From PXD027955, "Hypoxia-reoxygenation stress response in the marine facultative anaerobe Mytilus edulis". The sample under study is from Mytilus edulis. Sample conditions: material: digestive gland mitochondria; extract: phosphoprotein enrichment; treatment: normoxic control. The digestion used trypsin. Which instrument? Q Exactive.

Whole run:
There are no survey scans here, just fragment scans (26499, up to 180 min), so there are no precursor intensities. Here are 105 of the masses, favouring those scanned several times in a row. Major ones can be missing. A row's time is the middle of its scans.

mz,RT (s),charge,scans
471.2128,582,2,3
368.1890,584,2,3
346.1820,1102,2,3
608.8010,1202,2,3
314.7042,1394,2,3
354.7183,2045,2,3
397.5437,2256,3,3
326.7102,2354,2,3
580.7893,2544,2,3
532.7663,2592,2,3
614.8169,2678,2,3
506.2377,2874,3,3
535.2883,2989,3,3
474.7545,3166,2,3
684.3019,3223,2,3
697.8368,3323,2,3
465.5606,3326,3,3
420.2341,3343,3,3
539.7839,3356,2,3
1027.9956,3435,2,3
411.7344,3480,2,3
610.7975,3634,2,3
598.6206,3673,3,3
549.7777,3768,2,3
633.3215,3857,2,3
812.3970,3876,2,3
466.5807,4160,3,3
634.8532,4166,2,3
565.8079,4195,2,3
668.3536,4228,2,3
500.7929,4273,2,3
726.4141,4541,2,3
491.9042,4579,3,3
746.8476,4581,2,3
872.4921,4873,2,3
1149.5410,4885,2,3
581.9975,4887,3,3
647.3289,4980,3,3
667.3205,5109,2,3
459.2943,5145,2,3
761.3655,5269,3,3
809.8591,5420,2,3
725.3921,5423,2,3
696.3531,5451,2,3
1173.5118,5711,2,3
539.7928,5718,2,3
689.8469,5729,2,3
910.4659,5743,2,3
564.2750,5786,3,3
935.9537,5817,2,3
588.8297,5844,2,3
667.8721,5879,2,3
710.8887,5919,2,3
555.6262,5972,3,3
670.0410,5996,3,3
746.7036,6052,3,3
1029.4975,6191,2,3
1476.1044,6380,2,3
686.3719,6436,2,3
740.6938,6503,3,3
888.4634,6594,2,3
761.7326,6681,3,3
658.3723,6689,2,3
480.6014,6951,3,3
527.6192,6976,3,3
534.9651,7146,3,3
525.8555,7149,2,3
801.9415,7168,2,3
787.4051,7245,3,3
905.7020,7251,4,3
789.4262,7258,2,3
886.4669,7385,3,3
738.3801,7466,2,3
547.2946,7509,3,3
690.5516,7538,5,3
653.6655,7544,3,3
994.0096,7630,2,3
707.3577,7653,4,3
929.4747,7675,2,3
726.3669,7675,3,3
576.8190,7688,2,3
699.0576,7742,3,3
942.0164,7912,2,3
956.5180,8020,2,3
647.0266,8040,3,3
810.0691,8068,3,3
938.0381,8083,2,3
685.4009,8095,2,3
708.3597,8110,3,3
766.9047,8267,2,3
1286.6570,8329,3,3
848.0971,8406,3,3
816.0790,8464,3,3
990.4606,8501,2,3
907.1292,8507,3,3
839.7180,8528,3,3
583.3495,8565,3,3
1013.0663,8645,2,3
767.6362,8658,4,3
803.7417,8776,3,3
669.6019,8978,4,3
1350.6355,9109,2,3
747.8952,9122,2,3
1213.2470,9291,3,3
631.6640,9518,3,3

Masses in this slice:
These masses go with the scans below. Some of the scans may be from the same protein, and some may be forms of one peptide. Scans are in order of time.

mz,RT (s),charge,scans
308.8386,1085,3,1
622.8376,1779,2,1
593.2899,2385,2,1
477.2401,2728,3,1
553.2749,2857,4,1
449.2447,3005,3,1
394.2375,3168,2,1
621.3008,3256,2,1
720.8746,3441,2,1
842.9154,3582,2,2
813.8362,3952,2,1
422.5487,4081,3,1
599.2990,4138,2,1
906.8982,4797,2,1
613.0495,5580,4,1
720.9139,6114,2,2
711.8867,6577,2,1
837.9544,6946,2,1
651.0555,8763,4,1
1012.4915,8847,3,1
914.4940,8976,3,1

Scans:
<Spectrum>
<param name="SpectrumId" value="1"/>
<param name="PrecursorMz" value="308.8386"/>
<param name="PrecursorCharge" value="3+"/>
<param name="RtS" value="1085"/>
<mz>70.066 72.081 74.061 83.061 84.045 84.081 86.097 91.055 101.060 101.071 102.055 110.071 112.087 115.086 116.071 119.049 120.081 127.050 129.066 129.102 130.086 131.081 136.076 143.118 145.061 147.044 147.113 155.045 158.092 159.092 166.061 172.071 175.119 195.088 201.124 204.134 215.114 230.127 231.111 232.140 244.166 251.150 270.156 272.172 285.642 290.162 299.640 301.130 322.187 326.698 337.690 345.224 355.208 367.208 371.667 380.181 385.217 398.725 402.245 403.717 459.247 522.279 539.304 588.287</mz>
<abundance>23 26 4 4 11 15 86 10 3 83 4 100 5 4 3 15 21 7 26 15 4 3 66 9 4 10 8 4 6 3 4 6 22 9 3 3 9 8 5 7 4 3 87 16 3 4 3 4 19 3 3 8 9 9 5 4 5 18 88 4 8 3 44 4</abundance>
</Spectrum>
Likeliest peptide: GASGIHGIGR
Certainty: near certain, 99%
Protein: Crustacean calcium-binding protein 23,Calcyphosin,Calcyphosin-like protein (MEDL_16816, A0A8S3RAP9)
Peaks accounted for:
86.097 → imm(L/I)
101.071 → a2
110.071 → imm(H)
112.087 → imm(R-17)
127.050 → int SG-18
129.066 → b2
145.061 → int SG
158.092 → y1-17
175.119 → y1
195.088 → int HG
215.114 → y2-17
232.140 → y2
251.150 → int IH
270.156 → y5(2+)
326.698 → y6(2+)
345.224 → y3
355.208 → y7(2+)
385.217 → y4-17
398.725 → y8(2+)
402.245 → y4
522.279 → y5-17
539.304 → y5

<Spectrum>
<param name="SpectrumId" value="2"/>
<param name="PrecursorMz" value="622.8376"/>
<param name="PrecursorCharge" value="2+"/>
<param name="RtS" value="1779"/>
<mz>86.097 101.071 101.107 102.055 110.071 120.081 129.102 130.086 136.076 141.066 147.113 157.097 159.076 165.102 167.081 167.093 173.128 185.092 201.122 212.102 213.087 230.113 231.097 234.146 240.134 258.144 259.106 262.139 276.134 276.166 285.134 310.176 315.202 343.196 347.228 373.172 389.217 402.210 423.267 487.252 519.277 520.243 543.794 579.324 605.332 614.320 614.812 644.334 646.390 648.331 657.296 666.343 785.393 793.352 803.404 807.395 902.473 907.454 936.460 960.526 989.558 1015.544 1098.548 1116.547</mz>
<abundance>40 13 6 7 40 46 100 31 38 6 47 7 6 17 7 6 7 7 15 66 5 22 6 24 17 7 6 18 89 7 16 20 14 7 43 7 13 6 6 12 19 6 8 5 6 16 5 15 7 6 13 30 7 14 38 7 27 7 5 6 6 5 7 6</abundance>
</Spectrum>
Likeliest peptide: GTALVHFKEDK
Certainty: near certain, 99%
Protein: E6.4.1.4A (MEDL_48741, A0A8S3TR18)
Peaks accounted for:
86.097 → imm(L/I)
101.107 → imm(K)
102.055 → imm(E)
110.071 → imm(H)
120.081 → imm(F)
129.102 → y1-18
130.086 → y1-17
141.066 → b2-18
147.113 → y1
159.076 → b2
212.102 → b3-18
230.113 → b3
240.134 → int KE-18
258.144 → int KE
262.139 → y2
285.134 → int HF
315.202 → a4
343.196 → b4
373.172 → y3-18
402.210 → y6(2+)
519.277 → y4
520.243 → int FKED
543.794 → y9(2+)
579.324 → b6
614.320 → prec-17(2+)
648.331 → y5-18
666.343 → y5
785.393 → y6-18
803.404 → y6
902.473 → y7
1098.548 → b10

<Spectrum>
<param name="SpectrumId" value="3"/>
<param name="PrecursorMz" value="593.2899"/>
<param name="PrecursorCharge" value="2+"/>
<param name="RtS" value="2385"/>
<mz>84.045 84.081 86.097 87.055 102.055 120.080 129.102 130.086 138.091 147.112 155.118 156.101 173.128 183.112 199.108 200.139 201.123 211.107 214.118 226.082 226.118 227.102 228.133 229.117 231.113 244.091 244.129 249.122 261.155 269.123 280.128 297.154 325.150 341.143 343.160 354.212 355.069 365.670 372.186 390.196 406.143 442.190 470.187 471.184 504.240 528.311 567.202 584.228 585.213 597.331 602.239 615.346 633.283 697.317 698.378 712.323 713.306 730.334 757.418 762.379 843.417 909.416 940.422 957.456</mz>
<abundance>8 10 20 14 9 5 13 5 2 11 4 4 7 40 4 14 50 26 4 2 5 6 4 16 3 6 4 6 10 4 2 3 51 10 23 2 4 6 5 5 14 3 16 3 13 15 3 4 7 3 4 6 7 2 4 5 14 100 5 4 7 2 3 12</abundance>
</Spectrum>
Likeliest peptide: EVNLPENENK
Certainty: near certain, 99%
Protein: COL6A (MEDL_61672, A0A8S3UXN4)
Peaks accounted for:
84.045 → imm(E-18)
84.081 → imm(K-17)
86.097 → imm(L/I)
87.055 → imm(N)
102.055 → a1
129.102 → y1-18
130.086 → y1-17
147.112 → y1
199.108 → int PE-28
200.139 → int NL-28
201.123 → a2
211.107 → b2-18
214.118 → int VN
226.082 → int EN-18
227.102 → int PE
228.133 → int NL
229.117 → b2
244.091 → int EN
244.129 → y2-17
261.155 → y2
325.150 → b3-18
341.143 → int PEN
343.160 → b3
365.670 → y6(2+)
372.186 → y3-18
390.196 → y3
470.187 → int PENE
504.240 → y4
584.228 → int PENEN
633.283 → y5
712.323 → y6-18
713.306 → y6-17
730.334 → y6
843.417 → y7
957.456 → y8

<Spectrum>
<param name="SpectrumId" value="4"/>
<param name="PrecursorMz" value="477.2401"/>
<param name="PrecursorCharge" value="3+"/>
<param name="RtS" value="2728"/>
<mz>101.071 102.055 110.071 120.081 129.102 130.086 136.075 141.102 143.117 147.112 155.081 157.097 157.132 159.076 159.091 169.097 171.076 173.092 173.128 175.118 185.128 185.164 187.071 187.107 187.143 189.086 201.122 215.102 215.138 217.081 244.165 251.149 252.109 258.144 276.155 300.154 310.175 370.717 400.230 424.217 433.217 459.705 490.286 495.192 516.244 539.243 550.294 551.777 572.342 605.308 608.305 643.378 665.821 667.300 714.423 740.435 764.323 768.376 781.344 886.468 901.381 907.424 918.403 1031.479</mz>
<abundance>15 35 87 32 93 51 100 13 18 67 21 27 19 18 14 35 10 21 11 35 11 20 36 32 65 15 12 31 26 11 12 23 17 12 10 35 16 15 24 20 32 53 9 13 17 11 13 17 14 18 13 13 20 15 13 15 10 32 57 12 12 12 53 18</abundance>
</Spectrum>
Likeliest peptide: VDALLHNQDNYK
Certainty: near certain, 99%
Protein: Small ribosomal subunit protein mS39 (MEDL_55204, A0A8S3UPG8)
Peaks accounted for:
101.071 → imm(Q)
110.071 → imm(H)
129.102 → y1-18
130.086 → y1-17
136.075 → imm(Y)
147.112 → y1
157.132 → int AL-28
159.076 → int DA-28
185.128 → int AL
187.071 → int DA
187.107 → a2
215.102 → b2
251.149 → int LH
252.109 → int HN
258.144 → a3
300.154 → int DAL
310.175 → y2
424.217 → y3
459.705 → y7(2+)
495.192 → int HNQD
516.244 → y8(2+)
539.243 → y4
608.305 → y10(2+)
665.821 → y11(2+)
667.300 → y5
764.323 → y6-17
781.344 → y6
901.381 → y7-17
918.403 → y7
1031.479 → y8

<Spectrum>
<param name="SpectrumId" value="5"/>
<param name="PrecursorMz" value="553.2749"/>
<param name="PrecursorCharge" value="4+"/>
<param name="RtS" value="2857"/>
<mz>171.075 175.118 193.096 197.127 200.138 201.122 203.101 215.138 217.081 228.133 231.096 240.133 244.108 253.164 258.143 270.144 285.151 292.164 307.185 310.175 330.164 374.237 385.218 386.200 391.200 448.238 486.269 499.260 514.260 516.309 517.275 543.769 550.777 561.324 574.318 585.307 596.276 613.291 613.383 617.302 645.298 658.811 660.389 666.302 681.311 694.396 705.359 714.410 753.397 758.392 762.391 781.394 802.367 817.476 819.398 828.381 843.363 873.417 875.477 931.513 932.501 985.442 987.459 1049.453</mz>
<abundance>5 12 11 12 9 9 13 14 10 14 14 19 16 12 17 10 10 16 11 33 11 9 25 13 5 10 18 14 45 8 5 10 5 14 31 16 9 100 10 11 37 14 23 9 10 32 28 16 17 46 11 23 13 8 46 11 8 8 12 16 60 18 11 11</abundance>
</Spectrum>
Likeliest peptide: LRDNNPAITDLNDPNRPM(ox)K
Certainty: very likely, 90%
Protein: a variant or close relative of Mitochondria-eating protein (MEDL_34499, A0A8S3SQH1)
Peaks accounted for:
253.164 → b2-17
385.218 → b3
391.200 → y3
499.260 → b4
550.777 → y9(2+)
596.276 → b5-17
658.811 → y11(2+)
694.396 → y6-64
753.397 → a7
758.392 → y6
781.394 → b7
873.417 → y7
987.459 → y8

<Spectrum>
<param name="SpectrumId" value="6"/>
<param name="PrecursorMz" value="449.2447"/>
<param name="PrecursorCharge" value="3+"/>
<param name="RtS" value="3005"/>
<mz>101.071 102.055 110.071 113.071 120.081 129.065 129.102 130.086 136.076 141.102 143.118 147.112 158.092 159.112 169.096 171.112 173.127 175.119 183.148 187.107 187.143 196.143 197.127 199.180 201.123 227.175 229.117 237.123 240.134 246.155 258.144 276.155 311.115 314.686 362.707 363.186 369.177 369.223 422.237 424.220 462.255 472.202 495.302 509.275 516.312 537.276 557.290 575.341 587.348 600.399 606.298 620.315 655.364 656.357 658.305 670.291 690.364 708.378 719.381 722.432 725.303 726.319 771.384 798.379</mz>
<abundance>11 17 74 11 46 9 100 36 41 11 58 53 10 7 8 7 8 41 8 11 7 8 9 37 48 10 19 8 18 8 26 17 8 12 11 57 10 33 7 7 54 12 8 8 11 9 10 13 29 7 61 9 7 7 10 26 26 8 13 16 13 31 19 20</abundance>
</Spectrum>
Likeliest peptide: IKEEGVDIVSEK
Certainty: near certain, 99%
Protein: AIFM1 (MEDL_23195, A0A8S3RQN3)
Peaks accounted for:
102.055 → imm(E)
129.102 → y1-18
130.086 → y1-17
147.112 → y1
258.144 → y2-18
276.155 → y2
363.186 → y3
462.255 → y4
557.290 → b5
575.341 → y5
656.357 → b6
690.364 → y6
771.384 → b7

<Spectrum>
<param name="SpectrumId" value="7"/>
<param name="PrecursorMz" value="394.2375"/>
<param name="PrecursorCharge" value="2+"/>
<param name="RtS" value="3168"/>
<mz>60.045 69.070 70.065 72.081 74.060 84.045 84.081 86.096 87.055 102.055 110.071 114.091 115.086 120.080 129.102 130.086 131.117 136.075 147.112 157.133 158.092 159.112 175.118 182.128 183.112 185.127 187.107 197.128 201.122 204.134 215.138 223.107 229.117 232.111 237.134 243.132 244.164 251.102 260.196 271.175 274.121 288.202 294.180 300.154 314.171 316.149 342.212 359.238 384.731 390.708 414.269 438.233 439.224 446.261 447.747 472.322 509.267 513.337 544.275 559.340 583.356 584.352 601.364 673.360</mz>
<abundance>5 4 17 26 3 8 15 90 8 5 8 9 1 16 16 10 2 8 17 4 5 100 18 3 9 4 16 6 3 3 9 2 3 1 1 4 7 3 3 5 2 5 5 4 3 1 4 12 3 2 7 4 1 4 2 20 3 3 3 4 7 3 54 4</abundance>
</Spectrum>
Likeliest peptide: SVELAIR
Certainty: near certain, 99%
Protein: Aminomethyltransferase (MEDL_8693, A0A8S3QDV7)
Peaks accounted for:
60.045 → a1
72.081 → imm(V)
84.045 → imm(E-18)
86.096 → imm(L/I)
102.055 → imm(E)
157.133 → int LA-28
158.092 → y1-17
159.112 → a2
175.118 → y1
185.127 → int LA
187.107 → b2
201.122 → int VE-28
215.138 → int EL-28
229.117 → int VE
243.132 → int EL
271.175 → y2-17
288.202 → y2
314.171 → int ELA
316.149 → b3
342.212 → y3-17
359.238 → y3
472.322 → y4
583.356 → y5-18
601.364 → y5

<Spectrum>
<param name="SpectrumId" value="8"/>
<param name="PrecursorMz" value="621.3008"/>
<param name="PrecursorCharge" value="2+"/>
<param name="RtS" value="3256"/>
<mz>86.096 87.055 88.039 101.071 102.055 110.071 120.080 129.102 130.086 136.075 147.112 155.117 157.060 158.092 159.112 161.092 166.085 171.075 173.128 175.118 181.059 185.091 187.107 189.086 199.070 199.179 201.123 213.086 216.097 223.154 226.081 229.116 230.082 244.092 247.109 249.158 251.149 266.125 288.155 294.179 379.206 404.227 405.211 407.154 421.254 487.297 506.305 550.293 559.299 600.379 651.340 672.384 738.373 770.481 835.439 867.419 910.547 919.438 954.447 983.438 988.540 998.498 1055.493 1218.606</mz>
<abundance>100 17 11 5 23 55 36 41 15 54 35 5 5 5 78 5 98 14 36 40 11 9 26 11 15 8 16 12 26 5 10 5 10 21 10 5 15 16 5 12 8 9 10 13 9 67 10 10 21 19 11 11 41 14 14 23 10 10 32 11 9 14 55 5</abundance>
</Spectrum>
Likeliest peptide: SVTSESTEFVR
Certainty: near certain, 99%
Protein: CPT1A (MEDL_58714, A0A8S3UM69)
Peaks accounted for:
102.055 → imm(E)
120.080 → imm(F)
158.092 → y1-17
159.112 → a2
175.118 → y1
187.107 → b2
288.155 → b3
404.227 → y3-17
421.254 → y3
550.293 → y4
651.340 → y5
738.373 → y6
867.419 → y7
954.447 → y8
1055.493 → y9
Apparently also in the isolation window: NEYYLHQFK/2 at m/z 621.30, with y1 147.112, b2 244.092, y2 294.179, b3 407.154, y4 559.299, y5 672.384, y6 835.439, y7 998.498

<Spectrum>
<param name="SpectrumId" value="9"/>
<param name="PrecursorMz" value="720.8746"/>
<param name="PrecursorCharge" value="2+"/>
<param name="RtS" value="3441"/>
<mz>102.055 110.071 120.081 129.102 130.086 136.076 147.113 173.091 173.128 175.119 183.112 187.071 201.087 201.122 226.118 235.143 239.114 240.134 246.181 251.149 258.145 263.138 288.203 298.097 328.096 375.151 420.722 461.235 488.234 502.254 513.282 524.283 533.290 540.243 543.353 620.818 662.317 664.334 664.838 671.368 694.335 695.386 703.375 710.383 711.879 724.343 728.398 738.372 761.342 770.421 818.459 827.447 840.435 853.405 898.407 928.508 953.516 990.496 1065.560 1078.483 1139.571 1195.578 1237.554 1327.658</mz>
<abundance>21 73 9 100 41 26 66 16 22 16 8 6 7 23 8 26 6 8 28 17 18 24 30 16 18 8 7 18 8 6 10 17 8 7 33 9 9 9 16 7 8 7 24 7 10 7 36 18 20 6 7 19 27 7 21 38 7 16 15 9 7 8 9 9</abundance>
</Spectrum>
Likeliest peptide: ISTDALHC(cam)PTVVK
Certainty: very likely, 90%
Protein: Mitochondria-eating protein (MEDL_34499, A0A8S3SQH1)
Peaks accounted for:
110.071 → imm(H)
129.102 → y1-18
130.086 → y1-17
147.113 → y1
173.128 → a2
183.112 → b2-18
187.071 → int DA
201.122 → b2
246.181 → y2
251.149 → int LH
298.097 → int HC(cam)
375.151 → int STDA
420.722 → y7(2+)
488.234 → b5
543.353 → y5
620.818 → y11(2+)
664.334 → y12(2+)
703.375 → y6
710.383 → a7
711.879 → prec-18(2+)
738.372 → b7
840.435 → y7
898.407 → b8
953.516 → y8
1078.483 → b10-18
1139.571 → y10
1195.578 → b11
1327.658 → y12

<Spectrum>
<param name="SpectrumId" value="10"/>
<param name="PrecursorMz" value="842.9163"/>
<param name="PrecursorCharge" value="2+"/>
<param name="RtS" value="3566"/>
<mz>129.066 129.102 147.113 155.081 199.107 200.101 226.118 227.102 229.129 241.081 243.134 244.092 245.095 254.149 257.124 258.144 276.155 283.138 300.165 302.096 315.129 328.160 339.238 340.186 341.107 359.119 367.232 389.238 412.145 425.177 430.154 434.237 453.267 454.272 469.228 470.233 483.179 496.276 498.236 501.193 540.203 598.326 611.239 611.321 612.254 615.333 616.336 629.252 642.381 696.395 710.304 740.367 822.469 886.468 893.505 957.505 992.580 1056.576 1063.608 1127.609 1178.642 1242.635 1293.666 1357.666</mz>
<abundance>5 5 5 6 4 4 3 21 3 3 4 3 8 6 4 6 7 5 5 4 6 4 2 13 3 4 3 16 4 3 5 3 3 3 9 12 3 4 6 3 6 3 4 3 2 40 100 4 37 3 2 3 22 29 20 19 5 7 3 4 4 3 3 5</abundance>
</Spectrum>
Likeliest peptide: GAAGADDAVAPM(ox)PGVIEK
Certainty: near certain, 99%
Protein: E6.4.1.4A (MEDL_48741, A0A8S3TR18)
Peaks accounted for:
129.066 → b2
129.102 → y1-18
147.113 → y1
200.101 → b3
229.129 → a4
244.092 → int GAD
254.149 → int PGV
257.124 → b4
258.144 → y2-18
276.155 → y2
300.165 → a5
302.096 → int ADD
315.129 → int AGAD
328.160 → b5
359.119 → int GADD
367.232 → int PGVI
389.238 → y3
425.177 → b6-18
496.276 → int PGVIE
498.236 → int PM(ox)PGV
540.203 → b7-18
611.239 → b8-18
611.321 → int PM(ox)PGVI
629.252 → b8
642.381 → y6
710.304 → b9-18
822.469 → y8-64
886.468 → y8
893.505 → y9-64
957.505 → y9
992.580 → y10-64
1056.576 → y10
1063.608 → y11-64
1127.609 → y11
1178.642 → y12-64
1242.635 → y12
1293.666 → y13-64
1357.666 → y13

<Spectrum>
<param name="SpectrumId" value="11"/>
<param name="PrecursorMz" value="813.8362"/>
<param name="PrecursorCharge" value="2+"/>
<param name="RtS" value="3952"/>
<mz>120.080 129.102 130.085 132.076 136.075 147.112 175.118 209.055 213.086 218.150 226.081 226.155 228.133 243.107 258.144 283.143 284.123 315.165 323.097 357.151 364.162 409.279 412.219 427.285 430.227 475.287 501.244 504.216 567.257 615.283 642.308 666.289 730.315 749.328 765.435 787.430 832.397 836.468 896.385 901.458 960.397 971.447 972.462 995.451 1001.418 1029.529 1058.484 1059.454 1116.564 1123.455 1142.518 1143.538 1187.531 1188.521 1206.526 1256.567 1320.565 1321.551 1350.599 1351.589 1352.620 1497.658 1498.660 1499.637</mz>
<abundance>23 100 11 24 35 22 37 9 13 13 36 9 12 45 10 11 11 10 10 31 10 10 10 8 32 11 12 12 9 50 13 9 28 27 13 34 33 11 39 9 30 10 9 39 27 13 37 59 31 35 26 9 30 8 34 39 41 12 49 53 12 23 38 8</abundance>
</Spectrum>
Likeliest peptide: NQNFYFM(ox)EM(ox)NTR
Certainty: near certain, 99%
Protein: E6.4.1.4A (MEDL_48741, A0A8S3TR18)
Peaks accounted for:
120.080 → imm(F)
136.075 → imm(Y)
175.118 → y1
226.081 → b2-17
243.107 → b2
357.151 → b3
504.216 → b4
666.289 → y5
896.385 → y7-64
960.397 → y7
1059.454 → y8-64
1123.455 → y8
1206.526 → y9-64
1320.565 → y10-64
Apparently also in the isolation window: AVLNLSGANPSQTVQK/2 at m/z 813.94, with y1 147.112, y4 475.287, y7 787.430, y10 1029.529, y11 1116.564

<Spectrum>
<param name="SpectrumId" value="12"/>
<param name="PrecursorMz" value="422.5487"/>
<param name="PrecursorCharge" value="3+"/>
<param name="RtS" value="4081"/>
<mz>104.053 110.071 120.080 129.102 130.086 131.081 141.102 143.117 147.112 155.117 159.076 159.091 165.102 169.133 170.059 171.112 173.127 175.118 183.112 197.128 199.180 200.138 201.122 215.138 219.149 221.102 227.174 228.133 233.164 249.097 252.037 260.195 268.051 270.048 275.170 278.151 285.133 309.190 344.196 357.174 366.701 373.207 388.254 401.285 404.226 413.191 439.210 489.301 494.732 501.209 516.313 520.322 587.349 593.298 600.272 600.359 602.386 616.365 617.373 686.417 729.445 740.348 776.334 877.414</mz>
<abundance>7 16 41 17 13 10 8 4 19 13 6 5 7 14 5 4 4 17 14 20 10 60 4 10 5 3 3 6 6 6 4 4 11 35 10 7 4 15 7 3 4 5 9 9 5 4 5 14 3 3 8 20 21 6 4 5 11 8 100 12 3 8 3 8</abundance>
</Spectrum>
Likeliest peptide: LFQHFSEVMK
Certainty: very likely, 90%
Protein: COL6A (MEDL_61672, A0A8S3UXN4)
Peaks accounted for:
104.053 → imm(M)
110.071 → imm(H)
120.080 → imm(F)
129.102 → y1-18
130.086 → y1-17
147.112 → y1
233.164 → a2
278.151 → y2
439.210 → y7(2+)
494.732 → y8-17(2+)
593.298 → y5
740.348 → y6
877.414 → y7

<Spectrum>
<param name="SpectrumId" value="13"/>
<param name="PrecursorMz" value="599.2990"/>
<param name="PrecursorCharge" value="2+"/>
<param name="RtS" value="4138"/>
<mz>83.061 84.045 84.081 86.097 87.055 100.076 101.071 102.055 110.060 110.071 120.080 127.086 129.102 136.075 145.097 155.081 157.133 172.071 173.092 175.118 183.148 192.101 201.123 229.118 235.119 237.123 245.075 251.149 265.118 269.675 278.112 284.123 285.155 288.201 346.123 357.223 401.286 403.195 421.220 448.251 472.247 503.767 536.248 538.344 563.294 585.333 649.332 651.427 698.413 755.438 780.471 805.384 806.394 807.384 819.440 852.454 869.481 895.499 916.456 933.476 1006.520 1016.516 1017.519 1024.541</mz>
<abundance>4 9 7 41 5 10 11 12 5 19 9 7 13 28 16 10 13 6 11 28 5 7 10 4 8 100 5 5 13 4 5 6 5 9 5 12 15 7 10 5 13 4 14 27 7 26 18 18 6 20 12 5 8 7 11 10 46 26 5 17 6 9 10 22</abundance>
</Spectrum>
Likeliest peptide: TYNGLIDVM(ox)R
Certainty: near certain, 99%
Protein: Small ribosomal subunit protein mS39 (MEDL_55204, A0A8S3UPG8)
Peaks accounted for:
86.097 → imm(L/I)
87.055 → imm(N)
136.075 → imm(Y)
175.118 → y1
237.123 → a2
265.118 → b2
285.155 → int NGL
357.223 → y3-64
421.220 → y3
472.247 → y4-64
536.248 → y4
585.333 → y5-64
649.332 → y5
698.413 → y6-64
755.438 → y7-64
819.440 → y7
869.481 → y8-64
916.456 → y8-17
933.476 → y8

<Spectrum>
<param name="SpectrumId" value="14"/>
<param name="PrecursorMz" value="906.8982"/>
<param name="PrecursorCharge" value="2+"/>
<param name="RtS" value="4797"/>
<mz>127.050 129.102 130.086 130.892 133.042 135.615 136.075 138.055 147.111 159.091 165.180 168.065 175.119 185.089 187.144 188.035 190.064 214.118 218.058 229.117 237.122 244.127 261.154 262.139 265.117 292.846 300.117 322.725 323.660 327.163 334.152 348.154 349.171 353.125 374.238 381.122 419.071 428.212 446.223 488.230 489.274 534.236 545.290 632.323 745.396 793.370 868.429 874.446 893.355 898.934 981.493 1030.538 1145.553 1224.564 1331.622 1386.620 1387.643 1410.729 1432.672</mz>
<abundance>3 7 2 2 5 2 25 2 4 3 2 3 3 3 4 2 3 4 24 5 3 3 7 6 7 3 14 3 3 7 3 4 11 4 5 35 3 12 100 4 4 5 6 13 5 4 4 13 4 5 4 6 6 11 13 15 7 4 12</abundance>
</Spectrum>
Likeliest peptide: C(cam)GYTGEDGVEISVPSDK
Certainty: near certain, 99%
Protein: Aminomethyltransferase (MEDL_8693, A0A8S3QDV7)
Peaks accounted for:
129.102 → y1-18
130.086 → y1-17
133.042 → a1
136.075 → imm(Y)
147.111 → y1
190.064 → a2
218.058 → b2
229.117 → int VE
237.122 → int YT-28
244.127 → y2-18
262.139 → y2
265.117 → int YT
300.117 → int PSD
349.171 → y3
353.125 → a3
381.122 → b3
428.212 → y4-18
446.223 → y4
545.290 → y5
632.323 → y6
745.396 → y7
874.446 → y8
1030.538 → y10
1145.553 → y11
1331.622 → y13
1432.672 → y14

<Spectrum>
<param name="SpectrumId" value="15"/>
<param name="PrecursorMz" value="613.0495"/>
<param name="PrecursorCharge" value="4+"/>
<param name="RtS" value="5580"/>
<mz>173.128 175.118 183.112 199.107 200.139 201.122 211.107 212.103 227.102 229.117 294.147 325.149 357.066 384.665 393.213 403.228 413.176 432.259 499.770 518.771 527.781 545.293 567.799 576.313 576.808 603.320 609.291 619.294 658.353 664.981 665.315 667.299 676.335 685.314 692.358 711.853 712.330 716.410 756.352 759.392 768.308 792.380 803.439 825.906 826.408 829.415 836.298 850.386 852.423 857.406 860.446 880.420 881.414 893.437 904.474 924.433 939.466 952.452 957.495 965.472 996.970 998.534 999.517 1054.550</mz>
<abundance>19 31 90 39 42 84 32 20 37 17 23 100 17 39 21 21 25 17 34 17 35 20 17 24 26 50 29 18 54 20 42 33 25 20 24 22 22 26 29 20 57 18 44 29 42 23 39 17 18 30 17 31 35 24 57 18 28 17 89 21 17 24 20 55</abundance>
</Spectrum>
Likeliest peptide: EVNLPENENKLFQHFSEVM(ox)K with an M+1 precursor
Certainty: long shot, 35%
Competing matches: EVNLPENEN(deam)KLFQHFSEVM(ox)K (long shot, 5%); EVNLPEN(deam)ENKLFQHFSEVM(ox)K (long shot, 5%); other (toss-up, 55%)
Protein: COL6A (MEDL_61672, A0A8S3UXN4), if the peptide is right
Peaks accounted for, taking the likeliest candidate:
201.122 → a2
211.107 → b2-18
229.117 → b2
294.147 → y2
325.149 → b3-18
393.213 → y3
609.291 → y5
664.981 → y16(3+)
665.315 → b6-17
692.358 → y6-64
756.352 → y6
829.415 → y7-64
996.970 → y16(2+)

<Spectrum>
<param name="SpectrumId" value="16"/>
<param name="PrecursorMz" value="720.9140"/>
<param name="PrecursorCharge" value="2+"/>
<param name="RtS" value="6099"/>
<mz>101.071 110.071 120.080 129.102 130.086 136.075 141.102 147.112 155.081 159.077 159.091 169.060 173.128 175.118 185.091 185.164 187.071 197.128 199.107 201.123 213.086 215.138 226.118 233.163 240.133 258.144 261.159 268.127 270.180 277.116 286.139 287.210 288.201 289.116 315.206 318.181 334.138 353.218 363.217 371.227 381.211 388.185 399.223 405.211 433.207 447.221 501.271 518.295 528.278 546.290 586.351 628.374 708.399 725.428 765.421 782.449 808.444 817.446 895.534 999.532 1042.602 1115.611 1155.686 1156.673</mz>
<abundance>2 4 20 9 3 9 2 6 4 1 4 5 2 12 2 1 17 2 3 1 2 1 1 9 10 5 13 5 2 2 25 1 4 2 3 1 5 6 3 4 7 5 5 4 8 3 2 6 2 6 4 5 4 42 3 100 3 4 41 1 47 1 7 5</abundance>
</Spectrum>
Likeliest peptide: EGVIFIGPPATAIR
Certainty: near certain, 99%
Protein: E6.4.1.4A (MEDL_48741, A0A8S3TR18)
Peaks accounted for:
120.080 → imm(F)
155.081 → int GP
159.077 → a2
169.060 → b2-18
175.118 → y1
187.071 → b2
233.163 → int IF-28
258.144 → a3
261.159 → int IF
268.127 → b3-18
270.180 → int GVI
286.139 → b3
288.201 → y2
318.181 → int FIG
363.217 → y7(2+)
371.227 → a4
381.211 → b4-18
399.223 → b4
518.295 → a5
528.278 → b5-18
546.290 → b5
628.374 → y6
708.399 → y7-17
725.428 → y7
765.421 → y8-17
782.449 → y8
895.534 → y9
1042.602 → y10
1155.686 → y11

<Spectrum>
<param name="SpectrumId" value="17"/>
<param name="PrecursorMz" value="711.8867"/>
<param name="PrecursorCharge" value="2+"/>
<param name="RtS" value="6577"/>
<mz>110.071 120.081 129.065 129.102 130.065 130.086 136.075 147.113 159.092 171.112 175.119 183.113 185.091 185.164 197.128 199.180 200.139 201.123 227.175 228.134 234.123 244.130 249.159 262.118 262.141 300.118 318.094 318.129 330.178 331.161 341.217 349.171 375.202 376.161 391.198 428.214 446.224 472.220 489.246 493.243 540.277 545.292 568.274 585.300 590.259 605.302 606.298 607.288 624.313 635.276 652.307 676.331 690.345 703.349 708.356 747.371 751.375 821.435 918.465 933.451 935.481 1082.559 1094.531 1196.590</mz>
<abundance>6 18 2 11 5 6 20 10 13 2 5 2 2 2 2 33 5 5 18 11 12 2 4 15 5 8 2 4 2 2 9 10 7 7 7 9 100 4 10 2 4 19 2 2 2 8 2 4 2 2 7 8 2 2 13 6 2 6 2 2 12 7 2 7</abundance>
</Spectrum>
Likeliest peptide: ILNFNLYVPSDK
Certainty: near certain, 99%
Protein: SEPN1 (MEDL_64883, A0A8S3V5T6)
Peaks accounted for:
120.081 → imm(F)
129.102 → y1-18
130.086 → y1-17
136.075 → imm(Y)
147.113 → y1
185.091 → int PS
197.128 → int VP
199.180 → a2
200.139 → int LN-28
227.175 → b2
228.134 → int LN
234.123 → int NF-28
244.130 → y2-18
262.118 → int NF
262.141 → y2
300.118 → int PSD
331.161 → y3-18
341.217 → b3
349.171 → y3
375.202 → int LNF
376.161 → int NFN
391.198 → int NLY
428.214 → y4-18
446.224 → y4
489.246 → int LNFN
545.292 → y5
585.300 → b5-17
690.345 → y6-18
708.356 → y6
821.435 → y7
918.465 → y8-17
935.481 → y8
1082.559 → y9
1196.590 → y10

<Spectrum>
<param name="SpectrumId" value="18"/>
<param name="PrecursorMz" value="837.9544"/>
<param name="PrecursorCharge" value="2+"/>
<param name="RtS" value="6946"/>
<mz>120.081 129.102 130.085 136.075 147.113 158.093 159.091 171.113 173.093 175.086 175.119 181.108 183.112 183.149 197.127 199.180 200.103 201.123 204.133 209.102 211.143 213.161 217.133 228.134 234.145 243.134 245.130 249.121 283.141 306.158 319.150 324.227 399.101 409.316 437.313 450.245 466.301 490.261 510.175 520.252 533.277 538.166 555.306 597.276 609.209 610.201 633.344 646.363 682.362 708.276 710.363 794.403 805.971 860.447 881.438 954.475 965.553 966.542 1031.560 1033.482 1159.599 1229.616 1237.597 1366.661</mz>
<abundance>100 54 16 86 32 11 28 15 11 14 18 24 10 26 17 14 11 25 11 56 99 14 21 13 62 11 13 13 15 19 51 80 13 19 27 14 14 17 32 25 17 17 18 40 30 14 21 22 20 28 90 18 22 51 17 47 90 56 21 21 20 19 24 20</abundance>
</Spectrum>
Likeliest peptide: HAQLM(ox)IPFFQLVSK
Certainty: near certain, 99%
Protein: Small ribosomal subunit protein mS39 (MEDL_55204, A0A8S3UPG8)
Peaks accounted for:
120.081 → imm(F)
129.102 → y1-18
130.085 → y1-17
147.113 → y1
181.108 → a2
209.102 → b2
234.145 → y2
319.150 → b3-18
450.245 → b4
520.252 → int PFFQ
597.276 → b5
646.363 → b6-64
710.363 → b6
954.475 → b8
965.553 → y8
1229.616 → b10

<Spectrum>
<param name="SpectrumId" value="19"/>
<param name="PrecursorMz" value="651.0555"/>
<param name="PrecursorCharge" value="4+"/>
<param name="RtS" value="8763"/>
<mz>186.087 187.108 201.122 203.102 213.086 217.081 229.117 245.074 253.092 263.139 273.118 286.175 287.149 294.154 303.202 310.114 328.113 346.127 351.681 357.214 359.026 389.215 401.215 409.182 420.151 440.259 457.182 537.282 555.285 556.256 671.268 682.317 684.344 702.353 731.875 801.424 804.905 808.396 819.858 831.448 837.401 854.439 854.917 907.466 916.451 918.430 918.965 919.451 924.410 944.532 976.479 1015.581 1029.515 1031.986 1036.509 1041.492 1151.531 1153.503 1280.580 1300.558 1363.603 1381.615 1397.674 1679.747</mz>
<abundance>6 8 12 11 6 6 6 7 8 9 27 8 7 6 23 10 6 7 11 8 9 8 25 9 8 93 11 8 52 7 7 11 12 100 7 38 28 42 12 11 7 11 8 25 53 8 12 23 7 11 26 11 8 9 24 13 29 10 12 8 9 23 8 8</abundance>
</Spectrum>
Likeliest peptide: SGQM(ox)TEDEVFREFLDVFDHGVK
Certainty: near certain, 99%
Protein: Crustacean calcium-binding protein 23,Calcyphosin,Calcyphosin-like protein (MEDL_16816, A0A8S3RAP9)
Peaks accounted for:
186.087 → int GQ
201.122 → int EV-28
217.081 → int ED-28
229.117 → int EV
245.074 → int ED
253.092 → int DH
273.118 → b3
286.175 → y3-17
294.154 → int HGV
303.202 → y3
310.114 → int DHG
351.681 → y6(2+)
401.215 → y7(2+)
409.182 → int DHGV
420.151 → b4
440.259 → y4
457.182 → int FDHG
537.282 → y5-18
555.285 → y5
684.344 → y6-18
702.353 → y6
801.424 → y7
804.905 → y13(2+)
854.439 → y14(2+)
916.451 → y8
918.965 → y15(2+)
976.479 → y16(2+)
1031.986 → y17-18(2+)

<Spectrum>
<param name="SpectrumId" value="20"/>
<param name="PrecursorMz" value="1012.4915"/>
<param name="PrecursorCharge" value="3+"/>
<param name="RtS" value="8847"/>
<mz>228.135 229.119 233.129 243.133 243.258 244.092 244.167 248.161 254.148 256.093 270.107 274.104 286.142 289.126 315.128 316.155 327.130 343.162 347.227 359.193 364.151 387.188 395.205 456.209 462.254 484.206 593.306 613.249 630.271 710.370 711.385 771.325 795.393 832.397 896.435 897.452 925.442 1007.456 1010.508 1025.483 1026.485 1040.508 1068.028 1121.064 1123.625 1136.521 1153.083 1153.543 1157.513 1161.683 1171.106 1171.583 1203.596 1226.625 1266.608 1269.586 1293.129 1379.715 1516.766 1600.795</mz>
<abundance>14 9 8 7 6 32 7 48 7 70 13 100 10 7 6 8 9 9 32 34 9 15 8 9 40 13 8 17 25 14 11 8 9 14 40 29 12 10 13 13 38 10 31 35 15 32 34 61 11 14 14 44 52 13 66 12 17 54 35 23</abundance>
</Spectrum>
Likeliest peptide: ASDLNETGIDLELM(ox)HLIQEGETFDVTK with an M+1 precursor
Certainty: near certain, 98%
Protein: XRCC6 (MEDL_9373, A0A8S3QCH0)
Peaks accounted for:
228.135 → int LN
229.119 → int DL
243.133 → int LE
244.092 → int NE
248.161 → y2
256.093 → b3-18
274.104 → b3
315.128 → int QEG
343.162 → int DLN
347.227 → y3
359.193 → a4
364.151 → int TFD
387.188 → b4
462.254 → y4
484.206 → b5-17
613.249 → b6-17
630.271 → b6
710.370 → y6
771.325 → b8-17
832.397 → y14(2+)
896.435 → y8
1007.456 → y9-18
1025.483 → y9
1026.485 → y9 iso1
1136.521 → y10-17
1153.543 → y10
1266.608 → y11
1379.715 → y12
1516.766 → y13

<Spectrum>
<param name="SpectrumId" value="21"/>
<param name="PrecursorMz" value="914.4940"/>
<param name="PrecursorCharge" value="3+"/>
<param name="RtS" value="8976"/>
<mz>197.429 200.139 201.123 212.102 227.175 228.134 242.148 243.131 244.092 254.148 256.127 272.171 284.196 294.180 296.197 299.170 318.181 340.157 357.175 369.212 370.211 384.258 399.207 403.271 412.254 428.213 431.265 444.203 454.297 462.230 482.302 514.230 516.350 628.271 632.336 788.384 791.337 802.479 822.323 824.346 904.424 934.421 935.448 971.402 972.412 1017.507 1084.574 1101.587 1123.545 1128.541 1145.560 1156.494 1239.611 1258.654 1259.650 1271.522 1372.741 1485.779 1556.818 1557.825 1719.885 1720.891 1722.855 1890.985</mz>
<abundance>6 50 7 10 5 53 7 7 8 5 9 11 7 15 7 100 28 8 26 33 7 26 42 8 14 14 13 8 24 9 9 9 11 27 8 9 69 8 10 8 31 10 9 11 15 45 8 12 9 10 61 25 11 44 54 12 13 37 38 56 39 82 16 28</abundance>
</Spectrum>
Likeliest peptide: AINIEPTLGIYANLIQLIYNDHSR
Certainty: near certain, 99%
Protein: Small ribosomal subunit protein mS39 (MEDL_55204, A0A8S3UPG8)
Peaks accounted for:
200.139 → int IN-28
227.175 → int LI
228.134 → int IN
242.148 → int IQ
243.131 → int IE
284.196 → int LGI
299.170 → b3
357.175 → int NIE
369.212 → int PTLG
384.258 → a4
399.207 → y3
412.254 → b4
444.203 → y7-17(2+)
462.230 → int IYAN
514.230 → y4
628.271 → y5
791.337 → y6
904.424 → y7
1017.507 → y8
1128.541 → y9-17
1145.560 → y9
1258.654 → y10
1259.650 → y10 iso1
1485.779 → y12
1556.818 → y13
1557.825 → y13 iso1
1719.885 → y14

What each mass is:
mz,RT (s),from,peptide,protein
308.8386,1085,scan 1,GASGIHGIGR,"Crustacean calcium-binding protein 23,Calcyphosin,Calcyphosin-like protein (A0A8S3RAP9)"
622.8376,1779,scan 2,GTALVHFKEDK,E6.4.1.4A (A0A8S3TR18)
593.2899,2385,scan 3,EVNLPENENK,COL6A (A0A8S3UXN4)
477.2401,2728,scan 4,VDALLHNQDNYK,Small ribosomal subunit protein mS39 (A0A8S3UPG8)
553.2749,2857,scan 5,LRDNNPAITDLNDPNRPM(ox)K,a variant or close relative of Mitochondria-eating protein (A0A8S3SQH1)
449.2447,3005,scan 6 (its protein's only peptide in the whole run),IKEEGVDIVSEK,AIFM1 (A0A8S3RQN3) (rests on one peptide)
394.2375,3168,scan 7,SVELAIR,Aminomethyltransferase (A0A8S3QDV7)
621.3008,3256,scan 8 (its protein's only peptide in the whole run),SVTSESTEFVR,CPT1A (A0A8S3UM69) (rests on one peptide)
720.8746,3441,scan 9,ISTDALHC(cam)PTVVK,Mitochondria-eating protein (A0A8S3SQH1)
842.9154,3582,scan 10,GAAGADDAVAPM(ox)PGVIEK,E6.4.1.4A (A0A8S3TR18)
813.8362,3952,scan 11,NQNFYFM(ox)EM(ox)NTR,E6.4.1.4A (A0A8S3TR18)
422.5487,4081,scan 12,LFQHFSEVMK,COL6A (A0A8S3UXN4)
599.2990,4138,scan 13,TYNGLIDVM(ox)R,Small ribosomal subunit protein mS39 (A0A8S3UPG8)
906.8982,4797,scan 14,C(cam)GYTGEDGVEISVPSDK,Aminomethyltransferase (A0A8S3QDV7)
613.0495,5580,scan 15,EVNLPENENKLFQHFSEVM(ox)K with an M+1 precursor (only a guess),"COL6A (A0A8S3UXN4), if the peptide is right"
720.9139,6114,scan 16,EGVIFIGPPATAIR,E6.4.1.4A (A0A8S3TR18)
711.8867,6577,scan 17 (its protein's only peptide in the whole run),ILNFNLYVPSDK,SEPN1 (A0A8S3V5T6) (rests on one peptide)
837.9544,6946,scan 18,HAQLM(ox)IPFFQLVSK,Small ribosomal subunit protein mS39 (A0A8S3UPG8)
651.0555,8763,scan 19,SGQM(ox)TEDEVFREFLDVFDHGVK,"Crustacean calcium-binding protein 23,Calcyphosin,Calcyphosin-like protein (A0A8S3RAP9)"
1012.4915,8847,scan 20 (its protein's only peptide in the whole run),ASDLNETGIDLELM(ox)HLIQEGETFDVTK with an M+1 precursor,XRCC6 (A0A8S3QCH0) (rests on one peptide)
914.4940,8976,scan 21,AINIEPTLGIYANLIQLIYNDHSR,Small ribosomal subunit protein mS39 (A0A8S3UPG8)

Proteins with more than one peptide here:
- Scans 1 and 19: 2 peptides of Crustacean calcium-binding protein 23,Calcyphosin,Calcyphosin-like protein (MEDL_16816, A0A8S3RAP9). These scans cover residues 16-25 and 129-150 of its 186 residues.
- Scans 2, 10, 11 and 16: 4 peptides of E6.4.1.4A (MEDL_48741, A0A8S3TR18). These scans cover residues 118-131, 301-312, 614-631 and 680-690 of its 700 residues.
- Scans 3 and 12: 2 peptides of COL6A (MEDL_61672, A0A8S3UXN4). These scans cover residues 368-387 of its 2657 residues. Scan 15 may belong here too.
- Scans 4, 13, 18 and 21: 4 peptides of Small ribosomal subunit protein mS39 (MEDL_55204, A0A8S3UPG8). These scans cover residues 241-250, 310-333, 383-394 and 475-488 of its 619 residues.
- Scans 5 and 9: 2 peptides of Mitochondria-eating protein (MEDL_34499, A0A8S3SQH1) or of its close relatives.
- Scans 7 and 14: 2 peptides of Aminomethyltransferase (MEDL_8693, A0A8S3QDV7). These scans cover residues 221-244 of its 403 residues.